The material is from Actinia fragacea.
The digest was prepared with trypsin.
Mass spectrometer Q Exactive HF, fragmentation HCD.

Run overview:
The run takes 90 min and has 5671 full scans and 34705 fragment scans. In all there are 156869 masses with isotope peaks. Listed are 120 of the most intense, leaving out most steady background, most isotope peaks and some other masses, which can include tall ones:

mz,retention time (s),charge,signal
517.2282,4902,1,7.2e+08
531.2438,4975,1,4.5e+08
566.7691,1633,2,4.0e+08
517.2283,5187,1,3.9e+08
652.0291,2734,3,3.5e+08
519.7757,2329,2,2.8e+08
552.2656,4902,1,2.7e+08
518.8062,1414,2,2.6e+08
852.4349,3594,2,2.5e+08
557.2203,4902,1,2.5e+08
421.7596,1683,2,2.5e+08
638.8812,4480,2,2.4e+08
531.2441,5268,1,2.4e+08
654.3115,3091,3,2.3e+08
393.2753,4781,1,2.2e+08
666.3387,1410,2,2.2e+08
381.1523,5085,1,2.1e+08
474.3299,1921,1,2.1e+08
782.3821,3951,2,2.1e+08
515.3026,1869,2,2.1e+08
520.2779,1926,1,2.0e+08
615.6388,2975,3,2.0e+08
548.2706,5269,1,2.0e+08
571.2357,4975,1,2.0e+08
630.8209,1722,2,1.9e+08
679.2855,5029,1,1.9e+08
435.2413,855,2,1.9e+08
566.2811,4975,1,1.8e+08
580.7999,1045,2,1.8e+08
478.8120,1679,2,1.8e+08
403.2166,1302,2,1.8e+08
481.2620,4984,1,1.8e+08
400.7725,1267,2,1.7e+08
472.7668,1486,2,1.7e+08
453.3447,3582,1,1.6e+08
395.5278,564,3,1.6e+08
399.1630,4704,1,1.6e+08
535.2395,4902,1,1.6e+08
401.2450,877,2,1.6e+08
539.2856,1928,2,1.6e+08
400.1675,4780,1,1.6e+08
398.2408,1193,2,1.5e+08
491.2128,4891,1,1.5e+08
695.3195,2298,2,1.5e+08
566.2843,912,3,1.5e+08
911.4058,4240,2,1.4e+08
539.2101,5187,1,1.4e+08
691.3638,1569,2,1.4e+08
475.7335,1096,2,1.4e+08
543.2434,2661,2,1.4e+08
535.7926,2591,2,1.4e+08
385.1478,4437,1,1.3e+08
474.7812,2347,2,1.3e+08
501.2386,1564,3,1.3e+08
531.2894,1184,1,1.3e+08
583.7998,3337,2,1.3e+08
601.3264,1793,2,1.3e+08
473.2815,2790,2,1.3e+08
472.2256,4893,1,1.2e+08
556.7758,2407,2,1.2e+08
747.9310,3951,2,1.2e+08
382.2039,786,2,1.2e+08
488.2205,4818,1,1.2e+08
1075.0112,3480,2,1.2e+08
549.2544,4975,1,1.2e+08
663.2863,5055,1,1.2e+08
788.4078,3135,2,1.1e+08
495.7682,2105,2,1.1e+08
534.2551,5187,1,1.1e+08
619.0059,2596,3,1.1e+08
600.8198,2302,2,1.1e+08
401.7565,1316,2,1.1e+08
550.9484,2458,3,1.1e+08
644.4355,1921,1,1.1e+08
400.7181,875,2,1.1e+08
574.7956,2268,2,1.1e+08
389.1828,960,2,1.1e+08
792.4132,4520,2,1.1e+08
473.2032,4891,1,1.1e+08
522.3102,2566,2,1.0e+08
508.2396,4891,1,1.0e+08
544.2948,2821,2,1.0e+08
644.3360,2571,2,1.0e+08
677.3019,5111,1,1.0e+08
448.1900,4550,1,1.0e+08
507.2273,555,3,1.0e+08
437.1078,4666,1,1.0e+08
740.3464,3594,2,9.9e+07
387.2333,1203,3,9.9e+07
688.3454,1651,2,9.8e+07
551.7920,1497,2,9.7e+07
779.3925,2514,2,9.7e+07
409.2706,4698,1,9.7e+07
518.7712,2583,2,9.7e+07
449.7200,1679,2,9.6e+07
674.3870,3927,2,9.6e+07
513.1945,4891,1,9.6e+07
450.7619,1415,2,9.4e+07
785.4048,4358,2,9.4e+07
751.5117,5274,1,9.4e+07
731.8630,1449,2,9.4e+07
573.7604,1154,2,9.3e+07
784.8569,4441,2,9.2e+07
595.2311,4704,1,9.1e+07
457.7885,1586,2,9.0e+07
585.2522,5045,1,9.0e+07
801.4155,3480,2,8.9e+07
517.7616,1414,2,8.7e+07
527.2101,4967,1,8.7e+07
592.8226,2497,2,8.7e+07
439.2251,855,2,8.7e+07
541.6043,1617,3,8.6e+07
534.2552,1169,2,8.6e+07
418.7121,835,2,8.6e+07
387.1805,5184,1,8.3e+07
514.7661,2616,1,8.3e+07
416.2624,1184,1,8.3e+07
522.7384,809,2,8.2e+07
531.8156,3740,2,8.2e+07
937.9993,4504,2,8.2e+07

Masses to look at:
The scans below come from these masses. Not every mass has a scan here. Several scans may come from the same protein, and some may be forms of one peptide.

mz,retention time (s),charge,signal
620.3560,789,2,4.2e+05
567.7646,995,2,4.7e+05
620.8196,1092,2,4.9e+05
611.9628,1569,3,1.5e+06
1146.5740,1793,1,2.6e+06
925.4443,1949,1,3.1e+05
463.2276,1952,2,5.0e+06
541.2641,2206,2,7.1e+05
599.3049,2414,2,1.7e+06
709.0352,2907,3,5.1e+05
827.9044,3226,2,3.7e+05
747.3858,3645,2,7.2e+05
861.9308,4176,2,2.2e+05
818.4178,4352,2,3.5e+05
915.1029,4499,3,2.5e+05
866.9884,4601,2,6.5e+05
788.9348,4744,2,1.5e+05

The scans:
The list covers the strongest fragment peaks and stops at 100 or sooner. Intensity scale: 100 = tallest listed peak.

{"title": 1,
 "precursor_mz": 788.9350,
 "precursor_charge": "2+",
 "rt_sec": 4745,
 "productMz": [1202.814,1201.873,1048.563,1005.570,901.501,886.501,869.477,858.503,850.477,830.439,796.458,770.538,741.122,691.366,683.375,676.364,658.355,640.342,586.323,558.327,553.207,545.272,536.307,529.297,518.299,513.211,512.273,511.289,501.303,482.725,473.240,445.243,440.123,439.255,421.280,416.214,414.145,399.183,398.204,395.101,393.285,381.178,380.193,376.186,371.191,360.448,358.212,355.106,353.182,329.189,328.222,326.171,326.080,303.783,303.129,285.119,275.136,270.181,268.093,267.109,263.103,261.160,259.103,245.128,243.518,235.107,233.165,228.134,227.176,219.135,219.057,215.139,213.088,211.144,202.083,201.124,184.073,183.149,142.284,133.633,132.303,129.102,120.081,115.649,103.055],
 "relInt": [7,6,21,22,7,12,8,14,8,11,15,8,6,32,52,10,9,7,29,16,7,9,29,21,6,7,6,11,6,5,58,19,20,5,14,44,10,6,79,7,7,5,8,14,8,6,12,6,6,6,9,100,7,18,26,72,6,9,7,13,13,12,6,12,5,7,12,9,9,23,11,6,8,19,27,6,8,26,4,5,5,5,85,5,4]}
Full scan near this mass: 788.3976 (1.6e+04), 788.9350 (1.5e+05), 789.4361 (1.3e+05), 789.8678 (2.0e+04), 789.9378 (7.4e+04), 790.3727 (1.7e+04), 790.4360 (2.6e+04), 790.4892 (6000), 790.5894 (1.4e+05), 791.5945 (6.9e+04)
Putative peptide: NSTIIFPLPIDFIS
Estimated probability: 99%
Next best: none close
From: Mechanosensory protein 2-like (LOC116304173, A0A6P8IU55, Actinia tenebrosa)
Marked peaks:
  120.08 immonium F
  184.07 b2-H2O
  201.12 y2-H2O
  202.08 b2
  219.14 y2
  275.14 a3
  285.12 b3-H2O
  303.13 b3
  326.17 PID internal
  328.22 TII internal
  358.21 IFP internal
  376.19 IDF internal
  398.20 b4-H2O
  399.18 b4-NH3
  416.21 b4
  421.28 PLPI internal
  439.26 LPID internal
  473.24 PIDF internal
  501.30 a5
  511.29 b5-H2O
  512.27 b5-NH3
  529.30 b5
  536.31 PLPID internal
  586.32 PIDFI internal
  658.36 b6-H2O
  676.36 b6
  683.38 PLPIDF internal
  691.37 y6
  858.50 a8
  869.48 b8-NH3
  886.50 b8
  901.50 y8
  1048.56 y9

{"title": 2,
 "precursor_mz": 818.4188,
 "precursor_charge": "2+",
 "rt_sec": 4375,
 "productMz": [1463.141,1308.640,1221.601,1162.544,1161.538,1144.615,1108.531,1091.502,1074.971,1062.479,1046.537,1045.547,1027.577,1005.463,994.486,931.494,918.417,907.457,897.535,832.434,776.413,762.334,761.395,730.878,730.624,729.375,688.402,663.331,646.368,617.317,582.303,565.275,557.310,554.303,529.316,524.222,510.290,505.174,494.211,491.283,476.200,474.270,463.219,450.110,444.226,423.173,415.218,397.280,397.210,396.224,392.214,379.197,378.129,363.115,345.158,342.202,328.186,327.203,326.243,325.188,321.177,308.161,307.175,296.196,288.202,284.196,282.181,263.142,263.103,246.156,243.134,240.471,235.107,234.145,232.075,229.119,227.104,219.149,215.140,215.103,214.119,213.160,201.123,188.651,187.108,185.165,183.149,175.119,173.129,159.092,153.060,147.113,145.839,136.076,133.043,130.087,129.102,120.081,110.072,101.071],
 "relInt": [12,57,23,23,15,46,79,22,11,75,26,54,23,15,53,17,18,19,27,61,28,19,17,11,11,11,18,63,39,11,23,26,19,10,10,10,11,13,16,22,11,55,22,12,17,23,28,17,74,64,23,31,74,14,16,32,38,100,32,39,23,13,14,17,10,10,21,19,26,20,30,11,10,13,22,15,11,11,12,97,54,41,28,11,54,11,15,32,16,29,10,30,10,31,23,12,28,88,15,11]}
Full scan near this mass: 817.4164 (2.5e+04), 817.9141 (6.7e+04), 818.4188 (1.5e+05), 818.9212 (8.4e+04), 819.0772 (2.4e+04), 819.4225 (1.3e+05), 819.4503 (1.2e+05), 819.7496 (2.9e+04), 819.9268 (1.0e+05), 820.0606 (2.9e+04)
Putative peptide: DVLSINSMIGDVASSK
Estimated probability: 99%
Next best: none close
From: Uncharacterized protein LOC116306017 (LOC116306017, A0A6P8IWX7, Actinia tenebrosa)
Marked peaks:
  129.10 y1-H2O
  130.09 y1-NH3
  147.11 y1
  187.11 a2
  215.10 b2
  234.15 y2
  321.18 y3
  328.19 b3
  392.21 y4
  397.21 b4-H2O
  415.22 b4
  491.28 y5
  510.29 b5-H2O
  663.33 y7
  729.38 b7
  776.41 y8
  907.46 y9
  994.49 y10
  1091.50 y11-NH3
  1108.53 y11
  1308.64 y13
Apparently also in the isolation window: FDDIVNVADGIMVAR, 2+, precursor 817.92. Ions: y1 175.12, y2 246.16, b2 263.10, b3 378.13, y6 646.37, y7 761.40, y8 832.43, y10 1045.55, y11 1144.62

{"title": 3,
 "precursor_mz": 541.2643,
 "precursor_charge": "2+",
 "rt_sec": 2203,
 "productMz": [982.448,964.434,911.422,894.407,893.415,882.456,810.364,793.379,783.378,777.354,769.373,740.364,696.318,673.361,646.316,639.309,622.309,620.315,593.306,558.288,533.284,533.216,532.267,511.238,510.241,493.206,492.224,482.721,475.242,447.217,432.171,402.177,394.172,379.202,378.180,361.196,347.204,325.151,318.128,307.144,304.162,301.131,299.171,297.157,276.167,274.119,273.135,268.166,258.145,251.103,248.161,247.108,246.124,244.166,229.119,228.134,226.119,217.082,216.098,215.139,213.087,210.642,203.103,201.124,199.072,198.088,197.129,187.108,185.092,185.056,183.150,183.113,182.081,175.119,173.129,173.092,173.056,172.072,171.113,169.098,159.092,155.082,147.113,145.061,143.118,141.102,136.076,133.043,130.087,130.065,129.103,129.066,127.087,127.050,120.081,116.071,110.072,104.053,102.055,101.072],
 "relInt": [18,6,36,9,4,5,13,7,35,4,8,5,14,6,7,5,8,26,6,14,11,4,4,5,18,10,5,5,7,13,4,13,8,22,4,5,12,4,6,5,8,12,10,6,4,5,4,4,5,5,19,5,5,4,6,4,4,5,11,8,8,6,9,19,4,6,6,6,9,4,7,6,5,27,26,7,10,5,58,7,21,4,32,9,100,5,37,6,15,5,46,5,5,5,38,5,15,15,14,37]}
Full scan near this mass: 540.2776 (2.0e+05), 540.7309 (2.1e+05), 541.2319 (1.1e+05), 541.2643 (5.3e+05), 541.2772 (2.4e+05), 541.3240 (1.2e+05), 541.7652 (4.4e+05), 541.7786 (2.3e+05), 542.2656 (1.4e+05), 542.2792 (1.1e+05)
Putative peptide: VATNWMMTK
Estimated probability: 99%
Next best: none close
From: Transcobalamin-2-like (LOC116294064, A0A6P8HM71, Actinia tenebrosa)
Marked peaks:
  104.05 immonium M
  129.10 y1-H2O
  130.09 y1-NH3
  143.12 a2
  147.11 y1
  159.09 immonium W
  171.11 b2
  244.17 a3
  248.16 y2
  379.20 y3
  402.18 TNW internal
  432.17 NWM internal
  482.72 y8-H2O++
  510.24 y4
  533.22 TNWM internal
  696.32 y5
  810.36 y6
  964.43 y8-H2O
  982.45 y8

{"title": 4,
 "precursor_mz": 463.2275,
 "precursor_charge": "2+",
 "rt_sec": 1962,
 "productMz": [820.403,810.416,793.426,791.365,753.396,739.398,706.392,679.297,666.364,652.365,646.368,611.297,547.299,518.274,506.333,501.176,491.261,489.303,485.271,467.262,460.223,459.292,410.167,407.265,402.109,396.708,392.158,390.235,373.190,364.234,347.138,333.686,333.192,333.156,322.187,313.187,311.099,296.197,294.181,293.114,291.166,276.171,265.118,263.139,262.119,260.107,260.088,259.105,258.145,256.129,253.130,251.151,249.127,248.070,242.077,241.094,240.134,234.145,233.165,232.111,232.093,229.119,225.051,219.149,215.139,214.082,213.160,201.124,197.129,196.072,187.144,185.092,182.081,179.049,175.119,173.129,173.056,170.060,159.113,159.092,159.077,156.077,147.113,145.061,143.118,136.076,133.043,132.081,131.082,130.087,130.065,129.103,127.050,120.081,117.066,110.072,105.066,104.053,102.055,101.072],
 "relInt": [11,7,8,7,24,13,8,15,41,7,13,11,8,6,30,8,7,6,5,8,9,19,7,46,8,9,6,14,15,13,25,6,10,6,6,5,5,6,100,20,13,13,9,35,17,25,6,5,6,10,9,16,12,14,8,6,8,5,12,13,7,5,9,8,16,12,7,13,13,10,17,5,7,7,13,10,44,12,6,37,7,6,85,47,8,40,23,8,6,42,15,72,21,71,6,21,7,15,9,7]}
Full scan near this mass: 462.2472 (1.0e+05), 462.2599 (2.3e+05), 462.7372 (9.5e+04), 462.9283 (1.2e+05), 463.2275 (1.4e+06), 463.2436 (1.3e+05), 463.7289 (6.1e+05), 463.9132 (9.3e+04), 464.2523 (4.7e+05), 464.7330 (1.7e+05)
Putative peptide: DGSC[Carbamidomethyl]VIFK
Estimated probability: 99%
Next best: none close
From: Transcobalamin-2-like (LOC116294064, A0A6P8HM71, Actinia tenebrosa)
Marked peaks:
  120.08 immonium F
  129.10 y1-H2O
  130.09 y1-NH3
  133.04 immonium C(cam)
  145.06 a2
  147.11 y1
  173.06 b2
  232.09 a3
  242.08 b3-H2O
  260.09 b3
  276.17 y2-H2O
  294.18 y2
  333.69 y5++
  347.14 SC[Carbamidomethyl]V internal
  373.19 C[Carbamidomethyl]VI internal
  390.24 y3-NH3
  396.71 y7-H2O++
  402.11 b4-H2O
  407.27 y3
  460.22 SC[Carbamidomethyl]VI internal
  489.30 y4-NH3
  501.18 b5-H2O
  506.33 y4
  666.36 y5
  753.40 y6
  810.42 y7

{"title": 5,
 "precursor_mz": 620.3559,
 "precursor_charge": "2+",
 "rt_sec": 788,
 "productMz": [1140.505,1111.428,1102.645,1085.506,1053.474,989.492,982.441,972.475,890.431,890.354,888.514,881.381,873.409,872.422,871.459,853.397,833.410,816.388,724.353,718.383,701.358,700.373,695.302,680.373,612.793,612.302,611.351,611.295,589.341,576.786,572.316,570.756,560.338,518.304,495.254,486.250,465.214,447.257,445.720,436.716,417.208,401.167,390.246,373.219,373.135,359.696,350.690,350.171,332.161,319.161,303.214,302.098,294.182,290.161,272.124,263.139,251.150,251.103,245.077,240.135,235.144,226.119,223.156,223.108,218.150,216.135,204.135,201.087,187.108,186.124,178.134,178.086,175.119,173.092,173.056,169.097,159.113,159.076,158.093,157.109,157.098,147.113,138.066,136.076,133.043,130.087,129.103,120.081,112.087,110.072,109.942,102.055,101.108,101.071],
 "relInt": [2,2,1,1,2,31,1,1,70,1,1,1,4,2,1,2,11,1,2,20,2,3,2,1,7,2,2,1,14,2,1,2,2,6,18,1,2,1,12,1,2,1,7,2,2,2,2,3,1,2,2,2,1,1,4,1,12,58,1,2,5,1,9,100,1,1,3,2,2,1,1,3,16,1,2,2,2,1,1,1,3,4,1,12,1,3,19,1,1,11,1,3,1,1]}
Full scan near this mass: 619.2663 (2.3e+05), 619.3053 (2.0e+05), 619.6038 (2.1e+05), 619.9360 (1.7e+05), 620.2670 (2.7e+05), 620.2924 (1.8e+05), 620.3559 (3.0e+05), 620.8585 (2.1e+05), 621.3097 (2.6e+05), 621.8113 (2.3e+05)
Putative peptide: not identified

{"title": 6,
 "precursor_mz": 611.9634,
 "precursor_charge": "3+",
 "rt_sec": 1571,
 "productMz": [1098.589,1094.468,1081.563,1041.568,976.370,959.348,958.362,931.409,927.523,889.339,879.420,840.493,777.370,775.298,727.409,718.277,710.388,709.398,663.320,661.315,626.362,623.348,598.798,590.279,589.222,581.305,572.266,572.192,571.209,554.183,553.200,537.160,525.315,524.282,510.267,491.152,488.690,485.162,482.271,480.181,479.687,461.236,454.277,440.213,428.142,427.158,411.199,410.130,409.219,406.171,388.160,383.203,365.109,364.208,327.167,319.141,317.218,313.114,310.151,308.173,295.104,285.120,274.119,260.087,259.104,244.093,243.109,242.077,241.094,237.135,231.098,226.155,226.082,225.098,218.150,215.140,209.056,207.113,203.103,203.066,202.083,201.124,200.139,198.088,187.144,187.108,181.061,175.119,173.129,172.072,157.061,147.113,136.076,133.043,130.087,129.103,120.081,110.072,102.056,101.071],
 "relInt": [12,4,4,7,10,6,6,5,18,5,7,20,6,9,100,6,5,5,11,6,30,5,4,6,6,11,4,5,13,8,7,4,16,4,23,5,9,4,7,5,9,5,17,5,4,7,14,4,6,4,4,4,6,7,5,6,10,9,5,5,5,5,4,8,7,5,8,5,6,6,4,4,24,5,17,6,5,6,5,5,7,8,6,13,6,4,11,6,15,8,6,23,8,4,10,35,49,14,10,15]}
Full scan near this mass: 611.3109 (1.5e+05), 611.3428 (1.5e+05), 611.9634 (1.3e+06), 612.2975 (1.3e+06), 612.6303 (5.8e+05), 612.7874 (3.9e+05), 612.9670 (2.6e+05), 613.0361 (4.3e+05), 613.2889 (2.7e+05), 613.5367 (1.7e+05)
Putative peptide: QNSN[Deamidated]GSFGNSITTAHVAK
Estimated probability: 95%
Next best: none close
From: Transcobalamin-2-like (LOC116294064, A0A6P8HM71, Actinia tenebrosa)
Marked peaks:
  101.07 a1
  110.07 immonium H
  120.08 immonium F
  129.10 y1-H2O
  130.09 y1-NH3
  147.11 y1
  172.07 GN internal
  187.14 IT-CO internal
  200.14 y2-H2O
  201.12 y2-NH3
  202.08 NS internal
  203.07 SN[Deamidated] internal
  203.10 TT internal
  215.14 IT internal
  218.15 y2
  225.10 b2-H2O
  226.08 b2-NH3
  237.14 HV internal
  241.09 GNS-H2O internal
  242.08 SN[Deamidated]G-H2O internal
  243.11 b2
  259.10 GNS internal
  260.09 SN[Deamidated]G internal
  308.17 AHV internal
  310.15 TAH internal
  313.11 b3-NH3
  317.22 y3
  319.14 FGN internal
  364.21 y7++
  406.17 SFGN internal
  409.22 TAHV internal
  411.20 TTAH internal
  427.16 b4-H2O
  428.14 b4-NH3
  454.28 y4
  485.16 b5-NH3
  525.32 y5
  571.21 b6-H2O
  572.19 b6-NH3
  589.22 b6
  626.36 y6
  709.40 y7-H2O
  710.39 y7-NH3
  718.28 b7-H2O
  727.41 y7
  775.30 b8-H2O
  840.49 y8
  889.34 b9-H2O
  927.52 y9
  976.37 b10-H2O
  1041.57 y10
  1081.56 y11-NH3
  1098.59 y11

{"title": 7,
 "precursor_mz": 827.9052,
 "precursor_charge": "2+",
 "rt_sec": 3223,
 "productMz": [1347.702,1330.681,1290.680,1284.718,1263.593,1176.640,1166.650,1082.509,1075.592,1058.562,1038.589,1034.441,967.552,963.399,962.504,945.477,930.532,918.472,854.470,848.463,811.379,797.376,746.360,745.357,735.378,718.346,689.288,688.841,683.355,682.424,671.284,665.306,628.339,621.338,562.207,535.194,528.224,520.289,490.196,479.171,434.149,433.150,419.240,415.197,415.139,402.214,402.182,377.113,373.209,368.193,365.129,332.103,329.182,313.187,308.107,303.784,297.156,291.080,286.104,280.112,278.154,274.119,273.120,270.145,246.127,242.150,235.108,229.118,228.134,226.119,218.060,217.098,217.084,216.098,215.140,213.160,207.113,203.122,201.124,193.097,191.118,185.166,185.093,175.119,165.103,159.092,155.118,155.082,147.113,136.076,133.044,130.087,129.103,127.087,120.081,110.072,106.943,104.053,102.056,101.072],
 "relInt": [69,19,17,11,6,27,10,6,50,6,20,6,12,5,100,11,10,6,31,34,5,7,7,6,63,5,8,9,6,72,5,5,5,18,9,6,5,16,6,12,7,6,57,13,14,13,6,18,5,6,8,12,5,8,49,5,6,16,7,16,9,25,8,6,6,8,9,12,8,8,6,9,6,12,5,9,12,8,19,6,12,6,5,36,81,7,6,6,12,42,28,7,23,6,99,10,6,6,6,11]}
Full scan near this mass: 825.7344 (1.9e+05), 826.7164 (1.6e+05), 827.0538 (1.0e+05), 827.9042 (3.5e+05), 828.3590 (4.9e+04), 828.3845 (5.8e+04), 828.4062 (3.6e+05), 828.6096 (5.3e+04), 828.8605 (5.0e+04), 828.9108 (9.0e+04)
Putative peptide: FC[Carbamidomethyl]GNTININTTPFR
Estimated probability: 99%
Next best: none close
From: Uncharacterized protein LOC116306017 (LOC116306017, A0A6P8IWX7, Actinia tenebrosa)
Marked peaks:
  120.08 immonium F
  133.04 immonium C(cam)
  175.12 y1
  215.14 TI internal
  216.10 NT internal
  218.06 C[Carbamidomethyl]G internal
  228.13 IN internal
  273.12 GNT internal
  280.11 a2
  308.11 b2
  329.18 NTI internal
  332.10 C[Carbamidomethyl]GN internal
  365.13 b3
  402.21 y3-NH3
  419.24 y3
  433.15 C[Carbamidomethyl]GNT internal
  479.17 b4
  520.29 y4
  562.21 b5-H2O
  621.34 y5
  718.35 y6-NH3
  735.38 y6
  848.46 y7
  945.48 y8-NH3
  962.50 y8
  1058.56 y9-NH3
  1075.59 y9
  1176.64 y10
  1290.68 y11
  1330.68 y12-NH3
  1347.70 y12

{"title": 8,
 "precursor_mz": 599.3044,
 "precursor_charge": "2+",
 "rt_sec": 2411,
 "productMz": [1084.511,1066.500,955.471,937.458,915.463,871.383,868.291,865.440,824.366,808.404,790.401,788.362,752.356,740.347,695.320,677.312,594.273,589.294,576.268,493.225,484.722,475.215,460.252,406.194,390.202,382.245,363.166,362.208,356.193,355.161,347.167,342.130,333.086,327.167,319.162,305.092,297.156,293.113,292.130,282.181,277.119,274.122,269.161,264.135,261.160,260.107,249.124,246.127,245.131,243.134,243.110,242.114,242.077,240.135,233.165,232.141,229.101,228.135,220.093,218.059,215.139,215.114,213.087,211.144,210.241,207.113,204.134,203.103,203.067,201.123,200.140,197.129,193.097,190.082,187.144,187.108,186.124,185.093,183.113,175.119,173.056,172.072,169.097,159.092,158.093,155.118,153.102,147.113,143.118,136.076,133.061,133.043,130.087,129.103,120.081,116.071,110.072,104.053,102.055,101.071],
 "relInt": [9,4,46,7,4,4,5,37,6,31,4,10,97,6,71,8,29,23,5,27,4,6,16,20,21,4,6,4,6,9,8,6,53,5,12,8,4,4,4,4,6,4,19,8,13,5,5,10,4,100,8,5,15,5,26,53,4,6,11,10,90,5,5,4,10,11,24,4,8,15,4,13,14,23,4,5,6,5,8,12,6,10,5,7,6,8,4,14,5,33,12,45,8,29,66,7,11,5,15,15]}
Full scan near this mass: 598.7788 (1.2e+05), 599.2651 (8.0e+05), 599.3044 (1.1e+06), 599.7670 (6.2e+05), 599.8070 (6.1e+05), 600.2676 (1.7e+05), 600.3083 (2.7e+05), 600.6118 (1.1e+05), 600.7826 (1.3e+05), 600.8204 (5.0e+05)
Putative peptide: LEFLTTSSDGK
Estimated probability: 99%
Next best: none close
From: Transcobalamin-2-like (LOC116294064, A0A6P8HM71, Actinia tenebrosa)
Marked peaks:
  102.06 immonium E
  120.08 immonium F
  129.10 y1-H2O
  130.09 y1-NH3
  147.11 y1
  186.12 y2-H2O
  187.11 y2-NH3
  204.13 y2
  215.14 a2
  243.13 b2
  319.16 y3
  362.21 a3
  390.20 b3
  406.19 y4
  475.22 y5-H2O
  493.23 y5
  576.27 y6-H2O
  594.27 y6
  677.31 y7-H2O
  695.32 y7
  790.40 y8-H2O
  808.40 y8
  937.46 y9-H2O
  955.47 y9
  1066.50 y10-H2O
  1084.51 y10

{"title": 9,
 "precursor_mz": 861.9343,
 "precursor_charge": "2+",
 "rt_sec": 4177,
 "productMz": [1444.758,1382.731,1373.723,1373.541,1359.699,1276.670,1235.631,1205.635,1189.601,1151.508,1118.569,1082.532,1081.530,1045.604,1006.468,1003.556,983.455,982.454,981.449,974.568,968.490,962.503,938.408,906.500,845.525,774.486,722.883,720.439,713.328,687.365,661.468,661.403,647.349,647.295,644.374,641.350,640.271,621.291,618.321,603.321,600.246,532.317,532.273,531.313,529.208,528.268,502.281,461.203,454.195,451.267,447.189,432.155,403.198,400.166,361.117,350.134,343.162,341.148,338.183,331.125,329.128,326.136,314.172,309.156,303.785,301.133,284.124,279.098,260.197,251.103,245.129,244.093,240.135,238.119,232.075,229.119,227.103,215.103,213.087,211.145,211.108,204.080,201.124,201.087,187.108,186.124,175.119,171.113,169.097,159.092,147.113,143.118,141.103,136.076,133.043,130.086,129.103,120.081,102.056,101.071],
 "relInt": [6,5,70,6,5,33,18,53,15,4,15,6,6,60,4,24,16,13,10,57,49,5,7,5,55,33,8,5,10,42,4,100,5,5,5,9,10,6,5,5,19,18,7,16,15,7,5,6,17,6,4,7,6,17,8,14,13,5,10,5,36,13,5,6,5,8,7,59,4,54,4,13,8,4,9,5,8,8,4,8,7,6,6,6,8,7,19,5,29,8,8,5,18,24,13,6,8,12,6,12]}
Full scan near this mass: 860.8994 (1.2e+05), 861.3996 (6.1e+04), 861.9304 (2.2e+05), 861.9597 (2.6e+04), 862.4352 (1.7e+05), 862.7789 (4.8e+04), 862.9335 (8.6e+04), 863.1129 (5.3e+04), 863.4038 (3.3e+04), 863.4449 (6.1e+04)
Putative peptide: DYAPAC[Carbamidomethyl]AEALPLLYR
Estimated probability: 99%
Next best: none close
From: Importin-5-like (LOC116307197, A0A6P8J111, Actinia tenebrosa)
Marked peaks:
  102.06 immonium E
  133.04 immonium C(cam)
  136.08 immonium Y
  141.10 AP-CO internal
  169.10 AP internal
  175.12 y1
  201.09 AE internal
  204.08 AC[Carbamidomethyl]-CO internal
  211.15 LP internal
  232.08 AC[Carbamidomethyl] internal
  240.14 APA internal
  251.10 a2
  279.10 b2
  314.17 EAL internal
  329.13 PAC[Carbamidomethyl] internal
  338.18 y2
  350.13 b3
  361.12 C[Carbamidomethyl]AE internal
  400.17 APAC[Carbamidomethyl] internal
  403.20 YAPA internal
  432.16 AC[Carbamidomethyl]AE internal
  447.19 b4
  451.27 y3
  529.21 PAC[Carbamidomethyl]AE internal
  600.25 PAC[Carbamidomethyl]AEA internal
  603.32 y10++
  644.37 y5-NH3
  661.40 y5
  687.37 y12++
  722.88 y13++
  774.49 y6
  845.53 y7
  974.57 y8
  1045.60 y9
  1205.64 y10
  1276.67 y11
  1373.72 y12
  1444.76 y13

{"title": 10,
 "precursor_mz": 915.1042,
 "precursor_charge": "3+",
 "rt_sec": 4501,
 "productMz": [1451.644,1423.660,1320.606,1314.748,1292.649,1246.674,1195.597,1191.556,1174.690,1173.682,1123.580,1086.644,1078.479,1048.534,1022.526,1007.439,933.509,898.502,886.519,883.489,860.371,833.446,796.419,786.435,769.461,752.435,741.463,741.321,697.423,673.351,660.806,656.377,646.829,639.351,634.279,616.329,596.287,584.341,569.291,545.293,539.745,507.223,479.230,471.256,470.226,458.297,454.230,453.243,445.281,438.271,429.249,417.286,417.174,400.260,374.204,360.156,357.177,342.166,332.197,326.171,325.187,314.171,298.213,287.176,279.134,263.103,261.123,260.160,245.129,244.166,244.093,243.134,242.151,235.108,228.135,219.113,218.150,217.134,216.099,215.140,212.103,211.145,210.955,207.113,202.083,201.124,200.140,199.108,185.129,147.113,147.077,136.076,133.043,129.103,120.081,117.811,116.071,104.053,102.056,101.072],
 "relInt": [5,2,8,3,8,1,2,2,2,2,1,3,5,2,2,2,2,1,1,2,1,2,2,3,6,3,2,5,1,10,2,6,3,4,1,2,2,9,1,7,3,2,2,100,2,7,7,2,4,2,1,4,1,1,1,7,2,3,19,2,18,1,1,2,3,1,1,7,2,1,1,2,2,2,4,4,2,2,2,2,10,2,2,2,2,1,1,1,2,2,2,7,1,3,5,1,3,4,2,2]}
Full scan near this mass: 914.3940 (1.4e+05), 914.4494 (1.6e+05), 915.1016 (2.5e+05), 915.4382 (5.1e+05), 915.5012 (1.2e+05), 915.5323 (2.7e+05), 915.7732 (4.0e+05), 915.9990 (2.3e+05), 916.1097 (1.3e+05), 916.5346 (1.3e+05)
Putative peptide: SSTDSRPEFALEMPFDFIGAPTEAK
Estimated probability: 99%
Next best: none close
From: Uncharacterized protein LOC116306017 (LOC116306017, A0A6P8IWX7, Actinia tenebrosa)
Marked peaks:
  102.06 immonium E
  104.05 immonium M
  120.08 immonium F
  129.10 y1-H2O
  147.08 a2
  147.11 y1
  200.14 y2-H2O
  201.12 y2-NH3
  218.15 y2
  242.15 IGA internal
  314.17 ALE internal
  332.20 FAL internal
  360.16 PFD internal
  507.22 PFDF internal
  539.75 b10++
  545.29 y5
  596.29 b11++
  616.33 y6
  634.28 b6
  646.83 y12++
  660.81 b12++
  673.35 y7
  786.44 y8
  860.37 b8
  933.51 y9
  1007.44 b9
  1048.53 y10
  1078.48 b10
  1191.56 b11
  1195.60 y11
  1292.65 y12
  1320.61 b12
  1423.66 a13
  1451.64 b13

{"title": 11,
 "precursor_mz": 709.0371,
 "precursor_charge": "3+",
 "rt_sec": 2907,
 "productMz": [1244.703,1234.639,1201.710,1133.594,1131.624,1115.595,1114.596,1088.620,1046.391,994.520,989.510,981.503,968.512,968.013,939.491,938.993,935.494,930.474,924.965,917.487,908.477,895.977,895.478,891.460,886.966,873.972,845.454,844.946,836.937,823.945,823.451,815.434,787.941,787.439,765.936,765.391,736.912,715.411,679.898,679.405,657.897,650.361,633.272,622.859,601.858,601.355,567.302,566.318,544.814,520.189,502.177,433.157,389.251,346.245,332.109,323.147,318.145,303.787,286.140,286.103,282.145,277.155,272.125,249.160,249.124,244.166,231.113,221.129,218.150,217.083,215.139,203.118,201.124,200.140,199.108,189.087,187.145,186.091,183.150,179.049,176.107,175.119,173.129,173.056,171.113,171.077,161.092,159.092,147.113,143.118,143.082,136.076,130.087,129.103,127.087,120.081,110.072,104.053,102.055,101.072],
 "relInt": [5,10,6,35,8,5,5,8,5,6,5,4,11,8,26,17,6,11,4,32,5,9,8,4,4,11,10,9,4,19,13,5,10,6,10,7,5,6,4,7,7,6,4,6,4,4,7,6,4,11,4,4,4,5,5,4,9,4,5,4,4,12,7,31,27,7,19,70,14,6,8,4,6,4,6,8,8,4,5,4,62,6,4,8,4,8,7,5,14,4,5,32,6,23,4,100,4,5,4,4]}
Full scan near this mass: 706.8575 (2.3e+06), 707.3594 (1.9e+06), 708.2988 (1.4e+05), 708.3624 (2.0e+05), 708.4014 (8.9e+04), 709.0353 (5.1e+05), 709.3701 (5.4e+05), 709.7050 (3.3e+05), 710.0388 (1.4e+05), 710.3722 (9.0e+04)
Putative peptide: IYSDPTTLTPTGIDSYRPK
Estimated probability: 99%
Next best: none close
From: Transcobalamin-2-like (LOC116294064, A0A6P8HM71, Actinia tenebrosa)
Marked peaks:
  129.10 y1-H2O
  130.09 y1-NH3
  136.08 immonium Y
  147.11 y1
  244.17 y2
  249.16 a2
  277.16 b2
  286.14 GID internal
  567.30 y10++
  650.36 y5
  765.39 y6
  815.43 y15-NH3++
  823.95 y15++
  891.46 b8
  917.49 y8-H2O
  924.97 y17++
  935.49 y8
  1115.60 y10-H2O
  1133.59 y10
  1234.64 y11

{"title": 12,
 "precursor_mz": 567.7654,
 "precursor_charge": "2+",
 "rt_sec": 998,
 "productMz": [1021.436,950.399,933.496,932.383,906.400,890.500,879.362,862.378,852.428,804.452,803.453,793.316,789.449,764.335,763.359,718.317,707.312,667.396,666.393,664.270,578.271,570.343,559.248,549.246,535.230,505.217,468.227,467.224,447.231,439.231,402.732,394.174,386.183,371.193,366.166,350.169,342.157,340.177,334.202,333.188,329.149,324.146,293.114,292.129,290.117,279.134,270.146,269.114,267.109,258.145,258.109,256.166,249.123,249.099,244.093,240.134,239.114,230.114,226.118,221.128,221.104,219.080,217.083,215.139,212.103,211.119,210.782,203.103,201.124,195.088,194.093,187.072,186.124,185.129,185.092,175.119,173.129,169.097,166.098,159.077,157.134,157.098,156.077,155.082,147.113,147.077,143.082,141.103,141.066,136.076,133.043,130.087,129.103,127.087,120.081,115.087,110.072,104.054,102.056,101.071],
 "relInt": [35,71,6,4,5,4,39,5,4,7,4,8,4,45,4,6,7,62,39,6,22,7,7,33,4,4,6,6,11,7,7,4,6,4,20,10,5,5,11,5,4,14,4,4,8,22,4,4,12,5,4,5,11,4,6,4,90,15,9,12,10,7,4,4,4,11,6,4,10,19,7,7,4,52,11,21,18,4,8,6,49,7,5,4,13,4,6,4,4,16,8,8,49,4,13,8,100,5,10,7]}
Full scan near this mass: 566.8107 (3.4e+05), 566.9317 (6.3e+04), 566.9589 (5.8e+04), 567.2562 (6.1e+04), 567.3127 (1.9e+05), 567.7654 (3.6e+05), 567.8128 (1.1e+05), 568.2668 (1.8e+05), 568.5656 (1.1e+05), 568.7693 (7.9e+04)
Putative peptide: IAADGEMNASR
Estimated probability: 99%
Next best: none close
From: Mechanosensory protein 2-like (LOC116304173, A0A6P8IU55, Actinia tenebrosa)
Marked peaks:
  102.06 immonium E
  104.05 immonium M
  157.13 a2
  175.12 y1
  185.13 b2
  244.09 ADG internal
  256.17 b3
  258.11 AAD internal
  333.19 y3
  371.19 b4
  447.23 y4
  559.25 prec-NH3++
  578.27 y5
  707.31 y6
  764.34 y7
  879.36 y8
  932.38 y9-H2O
  950.40 y9
  1021.44 y10

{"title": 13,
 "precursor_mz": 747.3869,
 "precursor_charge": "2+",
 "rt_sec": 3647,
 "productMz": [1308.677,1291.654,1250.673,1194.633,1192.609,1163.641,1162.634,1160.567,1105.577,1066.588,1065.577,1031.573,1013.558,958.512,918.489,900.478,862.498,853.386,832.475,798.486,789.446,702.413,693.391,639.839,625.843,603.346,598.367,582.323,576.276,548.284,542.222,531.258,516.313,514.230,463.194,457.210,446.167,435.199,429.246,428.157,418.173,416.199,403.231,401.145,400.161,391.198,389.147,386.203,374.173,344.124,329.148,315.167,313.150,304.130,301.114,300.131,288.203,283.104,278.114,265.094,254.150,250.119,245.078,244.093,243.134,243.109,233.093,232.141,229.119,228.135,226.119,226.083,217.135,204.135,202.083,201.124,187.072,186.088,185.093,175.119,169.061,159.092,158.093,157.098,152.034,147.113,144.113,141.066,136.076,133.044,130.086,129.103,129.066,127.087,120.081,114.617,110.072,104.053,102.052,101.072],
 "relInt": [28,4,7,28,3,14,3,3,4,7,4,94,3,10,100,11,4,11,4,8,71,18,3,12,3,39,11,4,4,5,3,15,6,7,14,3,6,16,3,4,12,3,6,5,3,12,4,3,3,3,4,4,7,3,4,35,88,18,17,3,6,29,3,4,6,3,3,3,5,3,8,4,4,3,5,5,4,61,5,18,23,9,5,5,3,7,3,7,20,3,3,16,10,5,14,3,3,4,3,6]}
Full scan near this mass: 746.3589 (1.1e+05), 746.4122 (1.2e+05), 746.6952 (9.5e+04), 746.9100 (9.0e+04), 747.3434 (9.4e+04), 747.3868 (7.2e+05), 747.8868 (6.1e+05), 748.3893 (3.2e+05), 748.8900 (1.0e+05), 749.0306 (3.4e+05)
Putative peptide: GQNYLESVSLDIR
Estimated probability: 99%
Next best: none close
From: Uncharacterized protein LOC116306017 (LOC116306017, A0A6P8IWX7, Actinia tenebrosa)
Marked peaks:
  101.07 immonium Q
  136.08 immonium Y
  158.09 a2
  169.06 b2-NH3
  175.12 y1
  186.09 b2
  201.12 SL internal
  229.12 LD internal
  243.11 QN internal
  243.13 LE internal
  250.12 NY-CO internal
  278.11 NY internal
  283.10 b3-NH3
  288.20 y2
  300.13 b3
  386.20 y3-NH3
  391.20 NYL internal
  403.23 y3
  435.20 a4
  446.17 b4-NH3
  463.19 b4
  516.31 y4
  548.28 a5
  576.28 b5
  603.35 y5
  702.41 y6
  789.45 y7
  900.48 y8-H2O
  918.49 y8
  1013.56 y9-H2O
  1031.57 y9
  1194.63 y10
  1291.65 y11-NH3
  1308.68 y11

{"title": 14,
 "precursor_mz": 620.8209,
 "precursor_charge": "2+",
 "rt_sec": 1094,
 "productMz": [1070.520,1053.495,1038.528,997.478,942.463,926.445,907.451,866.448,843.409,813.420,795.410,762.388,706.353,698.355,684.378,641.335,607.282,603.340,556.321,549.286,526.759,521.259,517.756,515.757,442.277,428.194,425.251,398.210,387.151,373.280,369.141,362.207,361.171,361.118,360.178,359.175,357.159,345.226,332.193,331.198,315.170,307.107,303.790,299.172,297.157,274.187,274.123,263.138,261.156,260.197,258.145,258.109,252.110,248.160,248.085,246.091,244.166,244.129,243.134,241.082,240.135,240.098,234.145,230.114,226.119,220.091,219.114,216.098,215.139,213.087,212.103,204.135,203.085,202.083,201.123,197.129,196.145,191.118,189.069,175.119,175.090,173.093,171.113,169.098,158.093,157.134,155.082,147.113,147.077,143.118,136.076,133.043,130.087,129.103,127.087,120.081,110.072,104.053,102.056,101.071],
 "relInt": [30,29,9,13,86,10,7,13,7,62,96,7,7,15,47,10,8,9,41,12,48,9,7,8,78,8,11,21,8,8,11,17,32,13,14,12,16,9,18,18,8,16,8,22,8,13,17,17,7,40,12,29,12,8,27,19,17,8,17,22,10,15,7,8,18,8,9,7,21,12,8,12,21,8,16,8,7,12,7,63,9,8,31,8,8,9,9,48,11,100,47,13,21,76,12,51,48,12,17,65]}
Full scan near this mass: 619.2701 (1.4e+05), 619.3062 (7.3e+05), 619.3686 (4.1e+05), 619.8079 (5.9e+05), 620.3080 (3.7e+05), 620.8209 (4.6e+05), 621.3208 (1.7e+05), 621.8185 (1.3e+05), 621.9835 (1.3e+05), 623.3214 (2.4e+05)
Putative peptide: GIQEEQNPAVR
Estimated probability: 99%
Next best: none close
From: Importin-5-like (LOC116307197, A0A6P8J111, Actinia tenebrosa)
Marked peaks:
  101.07 immonium Q
  102.06 immonium E
  143.12 a2
  158.09 y1-NH3
  171.11 b2
  175.12 y1
  274.19 y2
  299.17 b3
  345.23 y3
  369.14 QEE-H2O internal
  387.15 QEE internal
  398.21 y7-H2O++
  425.25 y4-NH3
  442.28 y4
  526.76 y9-H2O++
  556.32 y5
  684.38 y6
  795.41 y7-H2O
  813.42 y7
  942.46 y8
  1053.50 y9-NH3
  1070.52 y9

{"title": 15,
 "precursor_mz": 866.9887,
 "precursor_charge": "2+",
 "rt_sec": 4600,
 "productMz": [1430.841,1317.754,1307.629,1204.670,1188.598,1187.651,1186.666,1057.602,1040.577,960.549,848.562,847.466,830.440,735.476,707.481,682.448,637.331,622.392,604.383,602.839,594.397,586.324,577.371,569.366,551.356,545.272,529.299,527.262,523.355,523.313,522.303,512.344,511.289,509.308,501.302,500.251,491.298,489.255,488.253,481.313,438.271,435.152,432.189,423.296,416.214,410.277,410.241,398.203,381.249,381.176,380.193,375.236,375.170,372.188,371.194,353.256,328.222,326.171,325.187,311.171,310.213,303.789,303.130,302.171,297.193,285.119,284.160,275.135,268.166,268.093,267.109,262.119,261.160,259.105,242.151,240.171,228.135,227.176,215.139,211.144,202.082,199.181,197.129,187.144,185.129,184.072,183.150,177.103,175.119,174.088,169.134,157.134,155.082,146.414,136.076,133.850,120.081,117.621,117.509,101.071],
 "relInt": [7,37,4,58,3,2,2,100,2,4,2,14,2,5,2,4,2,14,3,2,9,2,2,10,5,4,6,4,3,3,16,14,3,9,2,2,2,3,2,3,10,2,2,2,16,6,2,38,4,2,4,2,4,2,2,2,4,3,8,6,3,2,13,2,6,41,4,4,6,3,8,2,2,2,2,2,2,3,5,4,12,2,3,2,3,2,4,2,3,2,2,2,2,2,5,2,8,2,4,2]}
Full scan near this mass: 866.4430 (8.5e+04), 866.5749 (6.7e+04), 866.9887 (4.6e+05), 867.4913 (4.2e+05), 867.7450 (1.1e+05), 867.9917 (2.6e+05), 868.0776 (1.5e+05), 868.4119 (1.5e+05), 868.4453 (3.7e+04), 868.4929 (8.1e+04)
Relative to scan 1, this peptide measures about 156.11 Da heavier. The peaks in common include that scan's b2, b3, b4 and b5. Moved by the same mass: scan 1's y2 to 375.24 (y3 here), y6 to 847.47 (y7 here), y8 to 1057.60 (y9 here), y9 to 1204.67 (y10 here).
Putative peptide: NSTIIFPLPIDFISR
Estimated probability: 99%
Next best: none close
From: Mechanosensory protein 2-like (LOC116304173, A0A6P8IU55, Actinia tenebrosa)
Marked peaks:
  120.08 immonium F
  174.09 a2
  175.12 y1
  183.15 PL-CO internal
  184.07 b2-H2O
  187.14 TI-CO internal
  197.13 TI-H2O internal
  199.18 II-CO internal
  202.08 b2
  211.14 PL internal
  215.14 TI internal
  227.18 II internal
  261.16 IF internal
  275.14 a3
  284.16 STI-H2O internal
  285.12 b3-H2O
  302.17 STI internal
  303.13 b3
  310.21 TII-H2O internal
  326.17 PID internal
  328.22 TII internal
  375.24 y3
  398.20 b4-H2O
  416.21 b4
  501.30 a5
  511.29 b5-H2O
  522.30 y4
  529.30 b5
  586.32 PIDFI internal
  602.84 y10++
  637.33 y5
  830.44 y7-NH3
  847.47 y7
  960.55 y8
  1040.58 y9-NH3
  1057.60 y9
  1186.67 y10-H2O
  1187.65 y10-NH3
  1204.67 y10
  1317.75 y11
  1430.84 y12

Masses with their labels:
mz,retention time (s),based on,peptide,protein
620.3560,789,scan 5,unknown,-
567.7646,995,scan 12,IAADGEMNASR,Mechanosensory protein 2-like (A0A6P8IU55)
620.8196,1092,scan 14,GIQEEQNPAVR,Importin-5-like (A0A6P8J111)
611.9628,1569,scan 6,QNSN[Deamidated]GSFGNSITTAHVAK,Transcobalamin-2-like (A0A6P8HM71)
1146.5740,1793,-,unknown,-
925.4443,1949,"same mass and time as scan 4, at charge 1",DGSC[Carbamidomethyl]VIFK,Transcobalamin-2-like (A0A6P8HM71)
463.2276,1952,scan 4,DGSC[Carbamidomethyl]VIFK,Transcobalamin-2-like (A0A6P8HM71)
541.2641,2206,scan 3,VATNWMMTK,Transcobalamin-2-like (A0A6P8HM71)
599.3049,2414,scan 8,LEFLTTSSDGK,Transcobalamin-2-like (A0A6P8HM71)
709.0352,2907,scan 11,IYSDPTTLTPTGIDSYRPK,Transcobalamin-2-like (A0A6P8HM71)
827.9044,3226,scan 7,FC[Carbamidomethyl]GNTININTTPFR,Uncharacterized protein LOC116306017 (A0A6P8IWX7)
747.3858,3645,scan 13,GQNYLESVSLDIR,Uncharacterized protein LOC116306017 (A0A6P8IWX7)
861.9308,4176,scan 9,DYAPAC[Carbamidomethyl]AEALPLLYR,Importin-5-like (A0A6P8J111)
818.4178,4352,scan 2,DVLSINSMIGDVASSK,Uncharacterized protein LOC116306017 (A0A6P8IWX7)
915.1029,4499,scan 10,SSTDSRPEFALEMPFDFIGAPTEAK,Uncharacterized protein LOC116306017 (A0A6P8IWX7)
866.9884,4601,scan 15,NSTIIFPLPIDFISR,Mechanosensory protein 2-like (A0A6P8IU55)
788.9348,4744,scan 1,NSTIIFPLPIDFIS,Mechanosensory protein 2-like (A0A6P8IU55)

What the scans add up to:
- Scans 1, 12 and 15: 3 peptides of Mechanosensory protein 2-like (LOC116304173, A0A6P8IU55, Actinia tenebrosa). These scans cover residues 217-227 and 259-273 of its 279 residues.
- Scans 2, 7, 10 and 13: 4 peptides of Uncharacterized protein LOC116306017 (LOC116306017, A0A6P8IWX7, Actinia tenebrosa). These scans cover residues 118-130, 384-422 and 526-541 of its 725 residues.
- Scans 3, 4, 6, 8 and 11: 5 peptides of Transcobalamin-2-like (LOC116294064, A0A6P8HM71, Actinia tenebrosa). These scans cover residues 217-243, 319-329 and 392-418 of its 425 residues.
- Scans 9 and 14: 2 peptides of Importin-5-like (LOC116307197, A0A6P8J111, Actinia tenebrosa). These scans cover residues 97-107 and 942-956 of its 1102 residues.